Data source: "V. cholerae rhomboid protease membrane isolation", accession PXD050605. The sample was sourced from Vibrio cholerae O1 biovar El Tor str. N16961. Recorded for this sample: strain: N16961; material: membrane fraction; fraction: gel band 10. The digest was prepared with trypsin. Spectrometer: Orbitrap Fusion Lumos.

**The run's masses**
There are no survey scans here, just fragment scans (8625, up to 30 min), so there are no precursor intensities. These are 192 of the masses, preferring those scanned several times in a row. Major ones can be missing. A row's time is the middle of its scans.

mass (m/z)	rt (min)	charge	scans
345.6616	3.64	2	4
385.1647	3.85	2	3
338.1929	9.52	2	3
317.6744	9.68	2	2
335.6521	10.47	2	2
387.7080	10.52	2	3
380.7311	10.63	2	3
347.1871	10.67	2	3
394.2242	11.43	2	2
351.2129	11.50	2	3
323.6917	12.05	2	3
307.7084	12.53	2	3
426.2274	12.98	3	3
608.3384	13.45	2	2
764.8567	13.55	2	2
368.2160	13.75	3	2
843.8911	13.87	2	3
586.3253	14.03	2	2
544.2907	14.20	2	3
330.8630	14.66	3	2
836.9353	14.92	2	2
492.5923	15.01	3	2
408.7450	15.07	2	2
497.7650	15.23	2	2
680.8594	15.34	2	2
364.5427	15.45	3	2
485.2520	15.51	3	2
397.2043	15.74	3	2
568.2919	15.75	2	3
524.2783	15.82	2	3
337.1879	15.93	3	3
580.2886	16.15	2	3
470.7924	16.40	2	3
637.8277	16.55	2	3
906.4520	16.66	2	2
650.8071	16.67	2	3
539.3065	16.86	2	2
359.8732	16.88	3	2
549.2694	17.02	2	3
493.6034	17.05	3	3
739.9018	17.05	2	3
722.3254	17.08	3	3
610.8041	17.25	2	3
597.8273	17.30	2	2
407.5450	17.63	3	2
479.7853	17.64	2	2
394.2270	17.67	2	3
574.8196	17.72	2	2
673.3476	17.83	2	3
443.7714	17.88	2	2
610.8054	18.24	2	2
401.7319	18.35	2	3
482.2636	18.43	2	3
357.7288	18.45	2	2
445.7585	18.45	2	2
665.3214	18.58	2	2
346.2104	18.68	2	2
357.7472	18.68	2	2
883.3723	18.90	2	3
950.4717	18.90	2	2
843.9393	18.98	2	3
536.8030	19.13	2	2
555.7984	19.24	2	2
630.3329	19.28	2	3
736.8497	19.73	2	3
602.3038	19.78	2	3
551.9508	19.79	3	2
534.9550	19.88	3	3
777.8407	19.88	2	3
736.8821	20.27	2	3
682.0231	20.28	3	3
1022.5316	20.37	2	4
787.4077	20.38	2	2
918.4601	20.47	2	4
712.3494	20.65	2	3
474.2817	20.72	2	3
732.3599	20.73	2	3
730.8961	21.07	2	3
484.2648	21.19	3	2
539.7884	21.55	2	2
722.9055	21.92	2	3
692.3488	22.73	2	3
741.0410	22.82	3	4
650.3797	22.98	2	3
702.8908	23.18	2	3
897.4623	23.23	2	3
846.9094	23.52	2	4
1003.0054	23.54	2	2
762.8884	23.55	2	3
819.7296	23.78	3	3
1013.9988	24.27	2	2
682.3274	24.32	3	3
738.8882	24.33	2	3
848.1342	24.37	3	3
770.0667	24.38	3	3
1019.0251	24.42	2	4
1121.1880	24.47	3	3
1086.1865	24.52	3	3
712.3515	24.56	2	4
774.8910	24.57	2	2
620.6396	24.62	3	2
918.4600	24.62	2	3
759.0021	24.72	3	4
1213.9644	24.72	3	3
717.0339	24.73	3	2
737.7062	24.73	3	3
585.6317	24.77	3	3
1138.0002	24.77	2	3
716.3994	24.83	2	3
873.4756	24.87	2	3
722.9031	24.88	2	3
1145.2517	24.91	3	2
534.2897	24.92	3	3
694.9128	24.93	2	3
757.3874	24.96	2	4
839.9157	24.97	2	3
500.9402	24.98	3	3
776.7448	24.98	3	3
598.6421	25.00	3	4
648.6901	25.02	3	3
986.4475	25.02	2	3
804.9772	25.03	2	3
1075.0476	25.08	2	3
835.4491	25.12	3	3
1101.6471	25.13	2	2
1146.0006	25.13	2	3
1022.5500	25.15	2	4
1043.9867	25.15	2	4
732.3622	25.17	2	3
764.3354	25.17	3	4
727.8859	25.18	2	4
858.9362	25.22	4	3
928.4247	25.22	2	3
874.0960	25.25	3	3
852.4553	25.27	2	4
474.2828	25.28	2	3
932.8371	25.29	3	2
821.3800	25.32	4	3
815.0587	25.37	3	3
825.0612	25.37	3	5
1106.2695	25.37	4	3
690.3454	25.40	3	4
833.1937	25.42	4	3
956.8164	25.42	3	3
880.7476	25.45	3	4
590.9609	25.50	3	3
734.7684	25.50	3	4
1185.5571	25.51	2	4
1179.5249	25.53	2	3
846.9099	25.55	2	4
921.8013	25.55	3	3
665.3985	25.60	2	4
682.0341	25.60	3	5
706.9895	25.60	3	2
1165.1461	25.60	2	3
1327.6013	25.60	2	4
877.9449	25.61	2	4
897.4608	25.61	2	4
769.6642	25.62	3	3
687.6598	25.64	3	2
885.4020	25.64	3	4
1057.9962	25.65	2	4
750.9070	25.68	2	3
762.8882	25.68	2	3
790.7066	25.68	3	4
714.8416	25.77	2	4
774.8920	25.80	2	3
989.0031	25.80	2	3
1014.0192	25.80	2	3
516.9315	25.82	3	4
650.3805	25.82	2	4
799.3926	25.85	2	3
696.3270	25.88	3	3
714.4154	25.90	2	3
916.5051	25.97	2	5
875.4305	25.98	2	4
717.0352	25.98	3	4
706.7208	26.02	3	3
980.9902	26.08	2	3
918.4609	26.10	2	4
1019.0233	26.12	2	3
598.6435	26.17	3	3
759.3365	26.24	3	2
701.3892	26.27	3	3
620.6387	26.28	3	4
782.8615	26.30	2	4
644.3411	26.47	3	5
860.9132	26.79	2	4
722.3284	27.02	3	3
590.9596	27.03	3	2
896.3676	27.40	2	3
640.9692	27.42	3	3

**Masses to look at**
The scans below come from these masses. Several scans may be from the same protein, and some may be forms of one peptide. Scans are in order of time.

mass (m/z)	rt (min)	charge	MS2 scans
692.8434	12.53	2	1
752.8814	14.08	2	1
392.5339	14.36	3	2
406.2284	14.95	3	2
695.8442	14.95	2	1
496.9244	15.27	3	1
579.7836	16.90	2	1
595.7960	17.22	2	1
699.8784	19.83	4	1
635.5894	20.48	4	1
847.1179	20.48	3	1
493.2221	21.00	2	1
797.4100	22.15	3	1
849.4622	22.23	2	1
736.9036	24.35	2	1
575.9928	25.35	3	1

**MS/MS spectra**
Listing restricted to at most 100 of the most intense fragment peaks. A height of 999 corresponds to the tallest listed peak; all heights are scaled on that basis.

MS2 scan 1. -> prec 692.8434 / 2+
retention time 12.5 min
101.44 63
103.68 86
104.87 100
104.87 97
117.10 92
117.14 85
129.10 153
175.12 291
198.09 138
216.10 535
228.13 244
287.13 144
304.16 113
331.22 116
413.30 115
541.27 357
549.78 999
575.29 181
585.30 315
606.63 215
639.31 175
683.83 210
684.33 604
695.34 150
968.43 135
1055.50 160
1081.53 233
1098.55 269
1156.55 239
What it could be:
#1 NTAPPITDDERR: probable, 90%
Fragment assignments:
175.12 y1
198.09 b2-H2O
216.10 b2
287.13 b3
331.22 y2
541.27 y9-NH3++
549.78 y9++
575.29 y4
585.30 y10++
683.83 prec-H2O++
684.33 prec-NH3++
1081.53 y9-NH3
1098.55 y9

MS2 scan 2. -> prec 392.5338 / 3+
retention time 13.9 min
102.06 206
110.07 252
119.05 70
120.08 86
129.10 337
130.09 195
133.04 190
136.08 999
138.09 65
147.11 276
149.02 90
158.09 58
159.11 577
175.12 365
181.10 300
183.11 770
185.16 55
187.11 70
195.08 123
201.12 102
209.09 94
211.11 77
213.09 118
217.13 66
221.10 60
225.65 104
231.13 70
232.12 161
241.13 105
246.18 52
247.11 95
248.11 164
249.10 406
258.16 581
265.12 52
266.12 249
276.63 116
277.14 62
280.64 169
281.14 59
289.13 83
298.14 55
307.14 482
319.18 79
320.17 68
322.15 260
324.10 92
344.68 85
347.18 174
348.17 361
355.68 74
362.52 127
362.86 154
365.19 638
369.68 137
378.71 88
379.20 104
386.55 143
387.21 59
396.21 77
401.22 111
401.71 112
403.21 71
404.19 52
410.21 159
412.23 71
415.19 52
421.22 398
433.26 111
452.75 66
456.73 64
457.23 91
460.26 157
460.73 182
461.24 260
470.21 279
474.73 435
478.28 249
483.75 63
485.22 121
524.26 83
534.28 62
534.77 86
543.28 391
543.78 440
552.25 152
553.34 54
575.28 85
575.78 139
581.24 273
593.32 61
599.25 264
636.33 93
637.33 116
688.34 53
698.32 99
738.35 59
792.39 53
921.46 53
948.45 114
What it could be:
#1 QHVIVEYC[Carbamidomethyl]K: secure, 99%
Fragment assignments:
102.06 imm E
110.07 imm H
129.10 y1-H2O
130.09 y1-NH3
133.04 imm C(cam)
136.08 imm Y
147.11 y1
231.13 b4-NH3++
248.11 b2-H2O
249.10 b2-NH3
266.12 b2
289.13 y2-H2O
307.14 y2
347.18 b3-H2O
348.17 b3-NH3
365.19 b3
460.26 b4-H2O
470.21 y3
478.28 b4
581.24 y4-H2O
599.25 y4
698.32 y5

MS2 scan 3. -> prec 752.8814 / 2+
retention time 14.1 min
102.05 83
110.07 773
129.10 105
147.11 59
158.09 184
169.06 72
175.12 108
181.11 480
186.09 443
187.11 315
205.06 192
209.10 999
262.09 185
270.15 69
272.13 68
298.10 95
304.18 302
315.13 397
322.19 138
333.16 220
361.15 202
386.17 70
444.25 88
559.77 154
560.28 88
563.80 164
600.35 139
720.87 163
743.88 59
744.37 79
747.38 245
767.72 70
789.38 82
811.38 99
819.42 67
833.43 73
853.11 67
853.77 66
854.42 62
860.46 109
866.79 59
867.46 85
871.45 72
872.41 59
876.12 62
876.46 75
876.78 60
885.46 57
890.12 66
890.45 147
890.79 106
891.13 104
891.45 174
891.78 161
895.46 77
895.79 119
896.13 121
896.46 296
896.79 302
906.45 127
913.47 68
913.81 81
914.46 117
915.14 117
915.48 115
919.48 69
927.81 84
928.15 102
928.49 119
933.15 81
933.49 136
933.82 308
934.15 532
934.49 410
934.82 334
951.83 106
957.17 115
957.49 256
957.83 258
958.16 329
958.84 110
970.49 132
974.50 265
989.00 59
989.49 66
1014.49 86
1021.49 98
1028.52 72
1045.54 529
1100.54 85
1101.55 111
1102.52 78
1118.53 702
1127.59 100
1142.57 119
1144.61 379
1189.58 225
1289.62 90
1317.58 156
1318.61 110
What it could be:
#1 M[Oxidation]GGVVANISNQKDR: secure, 99%
Fragment assignments:
158.09 y1-NH3
175.12 y1
205.06 b2
262.09 b3
333.16 a4
361.15 b4
563.80 y10-H2O++
743.88 prec-H2O++
744.37 prec-NH3++
747.38 y6
860.46 y7
895.46 b10-CH4SO
974.50 y8
1028.52 y9-NH3
1045.54 y9
1144.61 y10

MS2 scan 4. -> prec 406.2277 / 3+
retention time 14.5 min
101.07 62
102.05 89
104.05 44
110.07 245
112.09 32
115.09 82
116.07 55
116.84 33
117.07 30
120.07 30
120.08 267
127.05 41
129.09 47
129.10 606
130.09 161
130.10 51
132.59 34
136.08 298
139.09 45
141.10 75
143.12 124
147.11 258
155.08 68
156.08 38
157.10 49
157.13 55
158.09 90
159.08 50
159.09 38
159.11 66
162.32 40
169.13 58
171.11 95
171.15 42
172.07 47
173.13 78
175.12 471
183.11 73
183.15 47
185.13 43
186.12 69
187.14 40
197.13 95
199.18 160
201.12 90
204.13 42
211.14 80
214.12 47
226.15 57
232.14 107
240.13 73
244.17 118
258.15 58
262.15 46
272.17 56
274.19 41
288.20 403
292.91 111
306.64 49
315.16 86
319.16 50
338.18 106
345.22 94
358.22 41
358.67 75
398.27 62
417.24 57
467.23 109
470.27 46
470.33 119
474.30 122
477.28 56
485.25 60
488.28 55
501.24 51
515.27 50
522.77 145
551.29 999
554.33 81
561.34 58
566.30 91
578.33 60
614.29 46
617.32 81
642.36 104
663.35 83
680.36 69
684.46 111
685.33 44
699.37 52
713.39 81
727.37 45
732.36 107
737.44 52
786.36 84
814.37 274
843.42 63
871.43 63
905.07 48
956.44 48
What it could be:
#1 GLKPSAPVEYR: secure, 99%
Fragment assignments:
102.05 imm E
112.09 imm R-NH3
136.08 imm Y
141.10 b3-H2O++
143.12 a2
158.09 y1-NH3
171.11 b2
175.12 y1
338.18 y2
467.23 y3
515.27 y9-NH3++
554.33 b6
566.30 y4
663.35 y5

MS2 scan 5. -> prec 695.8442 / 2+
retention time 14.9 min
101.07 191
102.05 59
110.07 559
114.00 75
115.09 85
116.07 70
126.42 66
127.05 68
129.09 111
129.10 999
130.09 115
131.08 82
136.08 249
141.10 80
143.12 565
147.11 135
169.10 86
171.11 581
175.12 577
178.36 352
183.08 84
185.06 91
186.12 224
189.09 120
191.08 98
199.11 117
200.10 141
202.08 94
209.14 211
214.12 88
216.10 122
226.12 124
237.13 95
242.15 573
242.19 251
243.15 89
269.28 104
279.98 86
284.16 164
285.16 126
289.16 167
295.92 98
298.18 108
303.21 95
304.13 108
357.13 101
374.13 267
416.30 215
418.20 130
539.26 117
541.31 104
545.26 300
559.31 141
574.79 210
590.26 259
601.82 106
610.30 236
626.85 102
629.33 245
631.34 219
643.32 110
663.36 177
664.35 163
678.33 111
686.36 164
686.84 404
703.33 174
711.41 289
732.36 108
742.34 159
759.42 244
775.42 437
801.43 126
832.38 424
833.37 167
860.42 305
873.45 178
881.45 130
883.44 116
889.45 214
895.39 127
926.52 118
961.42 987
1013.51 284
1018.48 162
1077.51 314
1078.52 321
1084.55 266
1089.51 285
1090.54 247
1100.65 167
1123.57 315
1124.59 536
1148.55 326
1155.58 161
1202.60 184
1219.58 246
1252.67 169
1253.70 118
What it could be:
#1 STLKEELGDENR: secure, 99%
Fragment assignments:
102.05 imm E
175.12 y1
189.09 b2
284.16 b3-H2O
289.16 y2
418.20 y3
541.31 b5-H2O
545.26 y9++
559.31 b5
590.26 y5
643.32 y11-H2O++
686.84 prec-H2O++
703.33 y6
801.43 b7
832.38 y7
961.42 y8
1089.51 y9
1202.60 y10

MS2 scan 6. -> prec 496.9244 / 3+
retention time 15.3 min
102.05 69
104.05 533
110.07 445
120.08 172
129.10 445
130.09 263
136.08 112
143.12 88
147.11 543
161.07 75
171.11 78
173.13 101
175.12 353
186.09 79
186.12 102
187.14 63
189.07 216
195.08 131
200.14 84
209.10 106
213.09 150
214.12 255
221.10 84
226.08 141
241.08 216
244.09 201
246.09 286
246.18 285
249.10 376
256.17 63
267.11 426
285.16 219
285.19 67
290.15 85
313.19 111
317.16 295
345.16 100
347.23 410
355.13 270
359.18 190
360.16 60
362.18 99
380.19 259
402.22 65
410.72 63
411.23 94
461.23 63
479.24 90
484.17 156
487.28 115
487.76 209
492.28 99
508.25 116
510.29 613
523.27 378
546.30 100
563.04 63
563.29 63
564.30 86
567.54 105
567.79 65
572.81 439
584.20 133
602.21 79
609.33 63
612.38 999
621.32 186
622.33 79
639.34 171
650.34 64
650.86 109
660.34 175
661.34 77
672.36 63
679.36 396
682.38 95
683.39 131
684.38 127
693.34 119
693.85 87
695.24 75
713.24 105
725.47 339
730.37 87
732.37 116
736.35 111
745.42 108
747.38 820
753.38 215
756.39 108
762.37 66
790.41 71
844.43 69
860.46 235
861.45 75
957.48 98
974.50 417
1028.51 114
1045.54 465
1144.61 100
Against scan 3, this peptide measures about 16.00 Da lighter. The peaks in common include scan 3's y1, y6, y7, y8, y9 and y10. Moved by the same mass: scan 3's b2 to 189.07, b3 to 246.09, b4 to 345.16.
What it could be:
#1 MGGVVANISNQKDR: secure, 99%
Fragment assignments:
104.05 imm M
161.07 a2
175.12 y1
189.07 b2
214.12 GGV internal
246.09 b3
256.17 GVV internal
285.16 VAN internal
290.15 y2
313.19 GGVV internal
317.16 a4
345.16 b4
487.76 y8++
523.27 y9++
546.30 y4
564.30 y10-NH3++
572.81 y10++
650.86 y12++
660.34 y5
679.36 y13++
747.38 y6
860.46 y7
957.48 y8-NH3
974.50 y8
1028.51 y9-NH3
1045.54 y9
1144.61 y10

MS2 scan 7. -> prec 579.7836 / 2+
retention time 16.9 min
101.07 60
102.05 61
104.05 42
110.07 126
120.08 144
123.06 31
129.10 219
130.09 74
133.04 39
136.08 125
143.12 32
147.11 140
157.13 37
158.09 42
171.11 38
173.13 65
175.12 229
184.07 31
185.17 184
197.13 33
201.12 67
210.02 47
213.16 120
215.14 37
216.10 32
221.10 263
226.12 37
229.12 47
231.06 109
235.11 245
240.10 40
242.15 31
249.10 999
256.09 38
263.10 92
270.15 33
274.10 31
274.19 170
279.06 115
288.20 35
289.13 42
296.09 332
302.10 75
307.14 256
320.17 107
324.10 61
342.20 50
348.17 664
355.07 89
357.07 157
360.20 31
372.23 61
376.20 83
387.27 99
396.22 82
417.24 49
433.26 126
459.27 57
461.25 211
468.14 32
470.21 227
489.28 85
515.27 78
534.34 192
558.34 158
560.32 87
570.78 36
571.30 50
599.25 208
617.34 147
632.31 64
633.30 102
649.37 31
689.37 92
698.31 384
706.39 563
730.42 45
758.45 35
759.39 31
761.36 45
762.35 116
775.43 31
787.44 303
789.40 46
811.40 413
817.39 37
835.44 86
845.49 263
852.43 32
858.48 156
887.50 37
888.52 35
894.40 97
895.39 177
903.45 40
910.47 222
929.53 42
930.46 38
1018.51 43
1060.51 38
Relative to scan 2, the neutral mass is about 17.03 Da lighter. The peaks in common include scan 2's y1, y2, y3, y4 and y5. Moved by the same mass: that scan's b2 to 249.10, b3 to 348.17, b4 to 461.25.
What it could be:
#1 [Gln->pyro-Glu]-QHVIVEYC[Carbamidomethyl]K: secure, 99%
Fragment assignments:
101.07 imm Q
102.05 imm E
110.07 imm H
129.10 y1-H2O
130.09 y1-NH3
133.04 imm C(cam)
136.08 imm Y
147.11 y1
221.10 a2
249.10 b2
289.13 y2-H2O
307.14 y2
320.17 a3
342.20 IVE internal
348.17 b3
433.26 a4
461.25 b4
470.21 y3
515.27 y8-H2O++
560.32 b5
570.78 prec-H2O++
599.25 y4
689.37 b6
698.31 y5
811.40 y6
852.43 b7
910.47 y7
Apparently also in the isolation window: DDAAGLQISNR/2 at m/z 580.29, with y1 175.12, b2 231.06, b3 302.10, y3 376.20, y4 489.28, y5 617.34, y6 730.42, y7 787.44, y8 858.48

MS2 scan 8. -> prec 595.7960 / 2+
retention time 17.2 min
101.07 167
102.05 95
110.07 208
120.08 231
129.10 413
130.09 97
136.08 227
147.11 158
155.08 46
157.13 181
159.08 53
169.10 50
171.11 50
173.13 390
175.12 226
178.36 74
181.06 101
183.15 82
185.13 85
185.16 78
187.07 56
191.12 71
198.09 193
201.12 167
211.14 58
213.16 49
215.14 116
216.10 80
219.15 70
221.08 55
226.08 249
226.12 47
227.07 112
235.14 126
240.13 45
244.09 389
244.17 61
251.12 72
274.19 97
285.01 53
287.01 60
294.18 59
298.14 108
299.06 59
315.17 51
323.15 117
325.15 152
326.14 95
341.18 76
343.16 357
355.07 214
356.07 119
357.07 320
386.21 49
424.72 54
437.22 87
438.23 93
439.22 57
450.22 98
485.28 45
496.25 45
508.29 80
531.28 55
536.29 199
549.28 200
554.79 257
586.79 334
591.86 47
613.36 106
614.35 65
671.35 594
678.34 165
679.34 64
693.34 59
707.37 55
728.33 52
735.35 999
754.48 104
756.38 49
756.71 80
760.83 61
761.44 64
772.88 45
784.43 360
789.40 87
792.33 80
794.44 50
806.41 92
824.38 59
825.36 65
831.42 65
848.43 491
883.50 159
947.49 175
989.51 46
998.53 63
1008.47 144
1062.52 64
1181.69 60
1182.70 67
What it could be:
#1 QDVLGEVM[Oxidation]QR: secure, 99%
Fragment assignments:
101.07 a1
102.05 imm E
175.12 y1
216.10 a2
226.08 b2-H2O
227.07 b2-NH3
244.09 b2
315.17 a3
325.15 b3-H2O
326.14 b3-NH3
343.16 b3
424.72 y7++
438.23 b4-H2O
439.22 b4-NH3
450.22 y3
485.28 y4-CH4SO
549.28 y4
586.79 prec-H2O++
671.35 y6-CH4SO
735.35 y6
784.43 y7-CH4SO
848.43 y7
883.50 y8-CH4SO
947.49 y8
998.53 y9-CH4SO
1062.52 y9

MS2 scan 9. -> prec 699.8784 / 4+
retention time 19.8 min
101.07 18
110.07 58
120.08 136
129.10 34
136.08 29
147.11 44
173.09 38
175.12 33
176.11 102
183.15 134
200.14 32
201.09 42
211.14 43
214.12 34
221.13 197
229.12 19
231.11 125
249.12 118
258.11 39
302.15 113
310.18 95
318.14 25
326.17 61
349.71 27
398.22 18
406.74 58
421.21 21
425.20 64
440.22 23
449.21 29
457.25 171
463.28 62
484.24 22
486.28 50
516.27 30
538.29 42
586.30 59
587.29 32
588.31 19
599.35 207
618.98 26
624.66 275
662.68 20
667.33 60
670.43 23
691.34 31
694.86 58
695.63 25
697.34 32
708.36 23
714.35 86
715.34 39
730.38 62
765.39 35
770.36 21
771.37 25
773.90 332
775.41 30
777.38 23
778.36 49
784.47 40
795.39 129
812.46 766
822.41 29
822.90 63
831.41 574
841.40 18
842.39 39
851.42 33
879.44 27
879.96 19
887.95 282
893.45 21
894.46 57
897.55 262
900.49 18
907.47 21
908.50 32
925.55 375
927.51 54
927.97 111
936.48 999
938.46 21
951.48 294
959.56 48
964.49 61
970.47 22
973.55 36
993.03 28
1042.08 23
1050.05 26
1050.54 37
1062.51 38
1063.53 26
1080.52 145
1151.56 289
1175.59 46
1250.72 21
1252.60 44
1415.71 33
What it could be:
#1 TRVELVNLPIDSAGRPNIHQEPQGR: secure, 99%
Fragment assignments:
101.07 imm Q
110.07 imm H
175.12 y1
183.15 LP-CO internal
211.14 LP internal
214.12 VN internal
229.12 VE internal
258.11 QE internal
326.17 PID internal
349.71 b6++
398.22 b7-NH3++
406.74 b7++
457.25 y4
463.28 b8++
484.24 PIDSA internal
516.27 y14+++
586.30 y5
599.35 b5
624.66 y17+++
694.86 y12++
714.35 y6
730.38 y13++
765.39 y14-NH3++
773.90 y14++
784.47 a7
812.46 b7
822.41 y15-H2O++
822.90 y15-NH3++
831.41 y15++
851.42 y7
879.44 y16-NH3++
887.95 y16++
897.55 a8
908.50 b17-NH3++
925.55 b8
927.97 y17-NH3++
936.48 y17++
964.49 y8
973.55 b18++
1042.08 b19++
1050.05 y19++
1175.59 y10
1250.72 b11
Apparently also in the isolation window: FTAEGVQEIDYK/2 at m/z 700.34, with y1 147.11, b2 249.12, y2 310.18, y3 425.20, b4 449.21, y4 538.29, y6 795.39, y7 894.46, y8 951.48, y9 1080.52, y10 1151.56, y11 1252.60

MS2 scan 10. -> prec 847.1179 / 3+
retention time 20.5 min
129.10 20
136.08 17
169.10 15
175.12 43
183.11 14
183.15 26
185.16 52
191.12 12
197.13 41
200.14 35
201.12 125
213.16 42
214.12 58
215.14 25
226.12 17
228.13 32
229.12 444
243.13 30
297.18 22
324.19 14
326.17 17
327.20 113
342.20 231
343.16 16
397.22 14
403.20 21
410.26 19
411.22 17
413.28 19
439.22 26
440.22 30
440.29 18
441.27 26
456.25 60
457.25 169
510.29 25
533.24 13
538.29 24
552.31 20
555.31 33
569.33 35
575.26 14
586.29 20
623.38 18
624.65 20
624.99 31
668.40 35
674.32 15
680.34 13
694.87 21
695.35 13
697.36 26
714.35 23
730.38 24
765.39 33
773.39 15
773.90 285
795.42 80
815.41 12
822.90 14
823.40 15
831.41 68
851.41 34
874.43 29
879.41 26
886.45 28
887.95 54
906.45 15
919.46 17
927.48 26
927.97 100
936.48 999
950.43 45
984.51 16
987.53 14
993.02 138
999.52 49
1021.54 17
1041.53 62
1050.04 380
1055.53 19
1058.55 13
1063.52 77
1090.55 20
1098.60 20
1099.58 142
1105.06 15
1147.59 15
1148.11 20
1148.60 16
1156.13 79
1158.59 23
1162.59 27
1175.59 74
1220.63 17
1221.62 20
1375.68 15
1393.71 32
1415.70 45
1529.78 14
Compared with scan 9, this peptide measures about 257.15 Da lighter. Recurring here: scan 9's y10, y12++, y13++, y14++, y15++, y16++, y17++ and y19++. Shifted by that mass: scan 9's b5 to 342.20 (b3 here), b7 to 555.31 (b5 here), b8 to 668.40 (b6 here).
What it could be:
#1 VELVNLPIDSAGRPNIHQEPQGR: secure, 99%
Fragment assignments:
175.12 y1
185.16 LV-CO internal
200.14 NL-CO internal
201.12 a2
213.16 LV internal
214.12 VN internal
215.14 EL-CO internal
226.12 PQ internal
228.13 NL internal
229.12 b2
243.13 EL internal
324.19 b3-H2O
326.17 PID internal
327.20 LVN internal
342.20 b3
413.28 a4
440.22 y4-NH3
440.29 LVNL internal
441.27 b4
456.25 ELVN internal
457.25 y4
538.29 b5-NH3
555.31 b5
586.29 y5
668.40 b6
694.87 y12++
714.35 y6
730.38 y13++
765.39 y14-NH3++
773.90 y14++
822.90 y15-NH3++
823.40 y15-NH3++ isotope
831.41 y15++
851.41 y7
887.95 y16++
927.97 y17-NH3++
936.48 y17++
984.51 y18-NH3++
993.02 y18++
1041.53 y19-NH3++
1050.04 y19++
1099.58 y20++
1147.59 y21-NH3++
1156.13 y21++
1175.59 y10
Apparently also in the isolation window: AFAGDAVIADNAAVM[Oxidation]SR/2 at m/z 847.91, with b6 533.24, y9 950.43, y10 1063.52, y11 1162.59

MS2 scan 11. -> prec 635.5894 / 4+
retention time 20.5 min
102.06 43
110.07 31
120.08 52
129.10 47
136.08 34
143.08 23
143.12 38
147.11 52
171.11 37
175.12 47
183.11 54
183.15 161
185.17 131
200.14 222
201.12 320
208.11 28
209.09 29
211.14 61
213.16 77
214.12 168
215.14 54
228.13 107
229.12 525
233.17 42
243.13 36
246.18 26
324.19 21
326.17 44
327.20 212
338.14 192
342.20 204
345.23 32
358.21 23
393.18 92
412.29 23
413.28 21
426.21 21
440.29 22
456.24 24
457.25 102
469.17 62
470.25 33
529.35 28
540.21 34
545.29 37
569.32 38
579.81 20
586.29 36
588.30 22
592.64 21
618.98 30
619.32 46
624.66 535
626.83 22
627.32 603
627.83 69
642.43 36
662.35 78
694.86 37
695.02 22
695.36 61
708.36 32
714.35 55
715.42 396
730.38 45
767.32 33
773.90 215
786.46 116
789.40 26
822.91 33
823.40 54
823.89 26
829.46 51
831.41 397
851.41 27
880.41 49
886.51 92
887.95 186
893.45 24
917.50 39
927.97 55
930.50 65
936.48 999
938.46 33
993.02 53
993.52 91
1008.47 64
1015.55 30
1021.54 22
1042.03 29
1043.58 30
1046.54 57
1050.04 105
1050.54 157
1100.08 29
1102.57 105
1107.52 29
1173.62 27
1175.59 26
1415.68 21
The same neutral mass as scan 10, in a different charge state and at about the same time. Recurring here: that scan's y12++, y13++, y14++, y15++, y16++, y17++, y18++ and y19++.
What it could be:
#1 VELVNLPIDSAGRPNIHQEPQGR: secure, 99%
Fragment assignments:
102.06 imm E
110.07 imm H
175.12 y1
183.15 LP-CO internal
185.17 LV-CO internal
200.14 NL-CO internal
201.12 a2
211.14 LP internal
213.16 LV internal
214.12 VN internal
215.14 EL-CO internal
228.13 NL internal
229.12 b2
243.13 EL internal
324.19 b3-H2O
326.17 PID internal
327.20 LVN internal
342.20 b3
426.21 y7++
440.29 LVNL internal
456.24 ELVN internal
457.25 y4
586.29 y5
588.30 y10++
624.66 y17+++
662.35 y18+++
694.86 y12++
695.36 y12++ isotope
714.35 y6
730.38 y13++
773.90 y14++
822.91 y15-NH3++
823.40 y15-NH3++ isotope
831.41 y15++
851.41 y7
887.95 y16++
927.97 y17-NH3++
936.48 y17++
993.02 y18++
993.52 y18++ isotope
1050.04 y19++
1050.54 y19++ isotope
1175.59 y10
Apparently also in the isolation window: QPEMAPMLQVK/2 at m/z 636.33, with y1 147.11, y2 246.18, y6 715.42, y7 786.46, y8 917.50, y9 1046.54

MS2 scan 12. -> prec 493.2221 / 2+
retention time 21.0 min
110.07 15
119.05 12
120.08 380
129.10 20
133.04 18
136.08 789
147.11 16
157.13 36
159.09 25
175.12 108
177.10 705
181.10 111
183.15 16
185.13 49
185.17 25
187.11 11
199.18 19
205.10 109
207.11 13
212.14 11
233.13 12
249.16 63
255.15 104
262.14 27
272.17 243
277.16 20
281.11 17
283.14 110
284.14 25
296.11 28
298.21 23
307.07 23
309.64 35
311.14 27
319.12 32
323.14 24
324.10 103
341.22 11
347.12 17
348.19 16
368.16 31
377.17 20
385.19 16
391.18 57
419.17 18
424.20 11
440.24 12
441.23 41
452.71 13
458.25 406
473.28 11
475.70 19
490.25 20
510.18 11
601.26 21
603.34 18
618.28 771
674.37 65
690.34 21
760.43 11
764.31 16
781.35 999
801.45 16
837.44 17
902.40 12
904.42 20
What it could be:
#1 GFYC[Carbamidomethyl]WPR: secure, 99%
Fragment assignments:
120.08 imm F
133.04 imm C(cam)
136.08 imm Y
159.09 imm W
175.12 y1
177.10 a2
205.10 b2
255.15 y2-NH3
272.17 y2
283.14 FY-CO internal
284.14 WP internal
296.11 YC[Carbamidomethyl]-CO internal
309.64 y4++
311.14 FY internal
319.12 C[Carbamidomethyl]W-CO internal
324.10 YC[Carbamidomethyl] internal
347.12 C[Carbamidomethyl]W internal
368.16 b3
391.18 y5++
440.24 y3-H2O
441.23 y3-NH3
458.25 y3
601.26 y4-NH3
618.28 y4
764.31 y5-NH3
781.35 y5

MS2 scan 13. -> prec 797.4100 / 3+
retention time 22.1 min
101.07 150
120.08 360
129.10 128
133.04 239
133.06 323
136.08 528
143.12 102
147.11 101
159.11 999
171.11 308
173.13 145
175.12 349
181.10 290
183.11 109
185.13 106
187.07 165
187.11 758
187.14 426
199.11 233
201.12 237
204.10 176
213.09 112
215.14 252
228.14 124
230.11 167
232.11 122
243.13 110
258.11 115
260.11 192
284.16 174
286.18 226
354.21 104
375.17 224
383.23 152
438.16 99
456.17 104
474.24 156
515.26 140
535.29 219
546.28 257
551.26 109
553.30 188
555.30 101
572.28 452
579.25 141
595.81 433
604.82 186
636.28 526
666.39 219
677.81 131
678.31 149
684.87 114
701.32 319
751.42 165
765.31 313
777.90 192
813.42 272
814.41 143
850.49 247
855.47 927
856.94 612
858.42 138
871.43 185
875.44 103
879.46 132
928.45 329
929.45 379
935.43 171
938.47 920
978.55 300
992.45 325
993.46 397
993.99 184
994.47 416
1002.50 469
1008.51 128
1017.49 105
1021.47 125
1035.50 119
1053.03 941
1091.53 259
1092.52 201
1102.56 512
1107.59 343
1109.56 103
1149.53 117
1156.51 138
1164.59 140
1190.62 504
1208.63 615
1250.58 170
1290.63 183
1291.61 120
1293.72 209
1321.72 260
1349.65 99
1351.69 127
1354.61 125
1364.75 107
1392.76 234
What it could be:
#1 SVVTQYSAWLERDPATQSPVR: secure, 99%
Fragment assignments:
101.07 imm Q
136.08 imm Y
159.11 a2
175.12 y1
187.11 b2
284.16 SPV internal
286.18 b3
354.21 y3-NH3
684.87 y12++
777.90 y13++
813.42 y14++
855.47 y8
856.94 y15++
938.47 y16++
993.99 y17-NH3++
1002.50 y17++
1053.03 y18++
1102.56 y19++
1109.56 y10-NH3
1351.69 y12-NH3
Apparently also in the isolation window: TLC[Carbamidomethyl]VVQEGFPTYGGLEGGAM[Oxidation]ER/3 at m/z 796.37, with b2 215.14, b3 375.17, b4 474.24, y5 579.25, y6 636.28, y9 935.43, y10 992.45

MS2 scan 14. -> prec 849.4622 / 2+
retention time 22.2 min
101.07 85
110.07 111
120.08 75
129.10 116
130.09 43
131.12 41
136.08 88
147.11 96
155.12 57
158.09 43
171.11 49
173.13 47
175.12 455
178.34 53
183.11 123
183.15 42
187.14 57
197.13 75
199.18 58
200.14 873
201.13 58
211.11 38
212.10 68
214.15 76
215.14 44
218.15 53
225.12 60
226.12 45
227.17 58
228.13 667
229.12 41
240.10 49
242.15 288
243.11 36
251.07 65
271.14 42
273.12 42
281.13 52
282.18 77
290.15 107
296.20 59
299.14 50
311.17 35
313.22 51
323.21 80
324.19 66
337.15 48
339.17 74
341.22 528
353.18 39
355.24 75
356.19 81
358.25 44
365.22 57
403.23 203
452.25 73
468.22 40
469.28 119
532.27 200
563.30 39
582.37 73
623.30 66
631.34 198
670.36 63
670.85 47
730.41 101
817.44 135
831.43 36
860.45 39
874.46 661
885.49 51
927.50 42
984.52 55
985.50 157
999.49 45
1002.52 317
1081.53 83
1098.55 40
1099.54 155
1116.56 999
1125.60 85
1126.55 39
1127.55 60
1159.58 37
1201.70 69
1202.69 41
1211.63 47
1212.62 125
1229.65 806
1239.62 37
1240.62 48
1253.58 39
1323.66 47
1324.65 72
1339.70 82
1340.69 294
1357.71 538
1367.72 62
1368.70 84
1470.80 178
What it could be:
#1 NLLQLNQGSVVELDR: secure, 99%
Fragment assignments:
101.07 imm Q
158.09 y1-NH3
175.12 y1
199.18 LL-CO internal
200.14 a2
201.13 VE-CO internal
211.11 b2-NH3
214.15 LQ-CO internal
227.17 LL internal
228.13 b2
229.12 VE internal
242.15 LQ internal
243.11 NQ internal
273.12 y2-NH3
290.15 y2
313.22 a3
323.21 b3-H2O
324.19 b3-NH3
341.22 b3
355.24 LLQ internal
356.19 QLN internal
403.23 y3
452.25 b4-NH3
469.28 b4
532.27 y4
631.34 y5
730.41 y6
817.44 y7
874.46 y8
984.52 y9-H2O
985.50 y9-NH3
1002.52 y9
1098.55 y10-H2O
1099.54 y10-NH3
1116.56 y10
1211.63 y11-H2O
1212.62 y11-NH3
1229.65 y11
1339.70 y12-H2O
1340.69 y12-NH3
1357.71 y12
1470.80 y13

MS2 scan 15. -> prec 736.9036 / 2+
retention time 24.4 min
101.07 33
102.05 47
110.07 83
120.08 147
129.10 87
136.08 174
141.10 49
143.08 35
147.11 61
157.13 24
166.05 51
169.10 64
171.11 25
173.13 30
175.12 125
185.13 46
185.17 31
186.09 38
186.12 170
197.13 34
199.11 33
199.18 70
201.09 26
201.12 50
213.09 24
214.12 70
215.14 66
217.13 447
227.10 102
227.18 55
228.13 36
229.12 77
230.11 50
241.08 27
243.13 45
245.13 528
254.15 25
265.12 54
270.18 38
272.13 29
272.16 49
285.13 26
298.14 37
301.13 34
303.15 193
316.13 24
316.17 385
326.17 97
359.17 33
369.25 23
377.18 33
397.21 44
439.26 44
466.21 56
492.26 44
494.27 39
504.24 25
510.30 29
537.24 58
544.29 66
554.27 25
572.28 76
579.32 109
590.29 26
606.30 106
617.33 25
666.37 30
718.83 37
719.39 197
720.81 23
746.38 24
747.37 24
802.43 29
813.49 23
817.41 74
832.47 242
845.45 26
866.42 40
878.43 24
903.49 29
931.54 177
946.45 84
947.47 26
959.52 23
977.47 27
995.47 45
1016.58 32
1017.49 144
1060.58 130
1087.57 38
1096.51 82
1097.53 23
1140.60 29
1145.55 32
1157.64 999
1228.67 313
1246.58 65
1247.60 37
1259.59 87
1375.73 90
What it could be:
#1 PFAPEVLLNMVSR: probable, 90%
Fragment assignments:
102.05 imm E
120.08 imm F
141.10 AP-CO internal
169.10 AP internal
175.12 y1
199.11 PE-CO internal
199.18 LL-CO internal
201.12 EV-CO internal
217.13 a2
227.10 PE internal
227.18 LL internal
228.13 LN internal
229.12 EV internal
245.13 b2
298.14 APE internal
316.17 b3
326.17 PEV internal
359.17 LNM internal
397.21 APEV internal
439.26 PEVL internal
492.26 y4
579.32 y10++
606.30 y5
719.39 y6
832.47 y7
931.54 y8
1060.58 y9
1140.60 y10-NH3
1157.64 y10
1228.67 y11

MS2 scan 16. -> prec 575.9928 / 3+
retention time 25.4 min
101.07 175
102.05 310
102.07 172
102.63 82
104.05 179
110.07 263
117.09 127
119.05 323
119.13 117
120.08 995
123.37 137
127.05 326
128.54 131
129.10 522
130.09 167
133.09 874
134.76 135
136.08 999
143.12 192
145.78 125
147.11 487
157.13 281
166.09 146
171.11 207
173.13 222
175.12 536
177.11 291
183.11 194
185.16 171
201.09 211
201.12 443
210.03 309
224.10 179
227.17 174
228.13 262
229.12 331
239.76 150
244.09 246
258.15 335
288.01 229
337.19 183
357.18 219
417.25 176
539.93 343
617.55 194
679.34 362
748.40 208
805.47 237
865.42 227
What it could be: no confident match

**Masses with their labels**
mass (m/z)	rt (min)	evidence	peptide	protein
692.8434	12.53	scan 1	NTAPPITDDERR	Flagellar motor switch protein FliN (Q9KQ76)
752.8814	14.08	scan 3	M[Oxidation]GGVVANISNQKDR	Outer membrane lipoprotein Slp, putative (Q9KQL1)
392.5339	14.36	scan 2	QHVIVEYC[Carbamidomethyl]K	Regulator of sigma D (Q9KV28)
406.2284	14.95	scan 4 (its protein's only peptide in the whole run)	GLKPSAPVEYR	Paraquat-inducible protein B (Q9KR88) (rests on one peptide)
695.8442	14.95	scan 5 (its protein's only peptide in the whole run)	STLKEELGDENR	Uncharacterized protein (Q9KTA5) (rests on one peptide)
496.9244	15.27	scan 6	MGGVVANISNQKDR	Outer membrane lipoprotein Slp, putative (Q9KQL1)
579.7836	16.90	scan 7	[Gln->pyro-Glu]-QHVIVEYC[Carbamidomethyl]K	Regulator of sigma D (Q9KV28)
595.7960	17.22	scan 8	QDVLGEVM[Oxidation]QR	tig
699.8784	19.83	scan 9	TRVELVNLPIDSAGRPNIHQEPQGR	Outer membrane lipoprotein Slp, putative (Q9KQL1)
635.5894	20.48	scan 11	VELVNLPIDSAGRPNIHQEPQGR	Outer membrane lipoprotein Slp, putative (Q9KQL1)
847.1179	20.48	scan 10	VELVNLPIDSAGRPNIHQEPQGR	Outer membrane lipoprotein Slp, putative (Q9KQL1)
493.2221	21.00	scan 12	GFYC[Carbamidomethyl]WPR	Outer membrane lipoprotein Slp, putative (Q9KQL1)
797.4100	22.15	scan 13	SVVTQYSAWLERDPATQSPVR	Outer membrane lipoprotein Slp, putative (Q9KQL1)
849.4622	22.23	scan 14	NLLQLNQGSVVELDR	Flagellar motor switch protein FliN (Q9KQ76)
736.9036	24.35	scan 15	PFAPEVLLNMVSR	-
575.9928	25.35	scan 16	unlabelled	-

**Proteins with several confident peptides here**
- Scans 1 and 14: 2 peptides of Flagellar motor switch protein FliN (VC_2125, Q9KQ76). These scans cover residues 43-54 and 79-93 of its 138 residues.
- Scans 3, 6, 9, 10, 11, 12 and 13: 5 peptides of Outer membrane lipoprotein Slp, putative (VC_1987, Q9KQL1). These scans cover residues 51-110 and 182-188 of its 202 residues.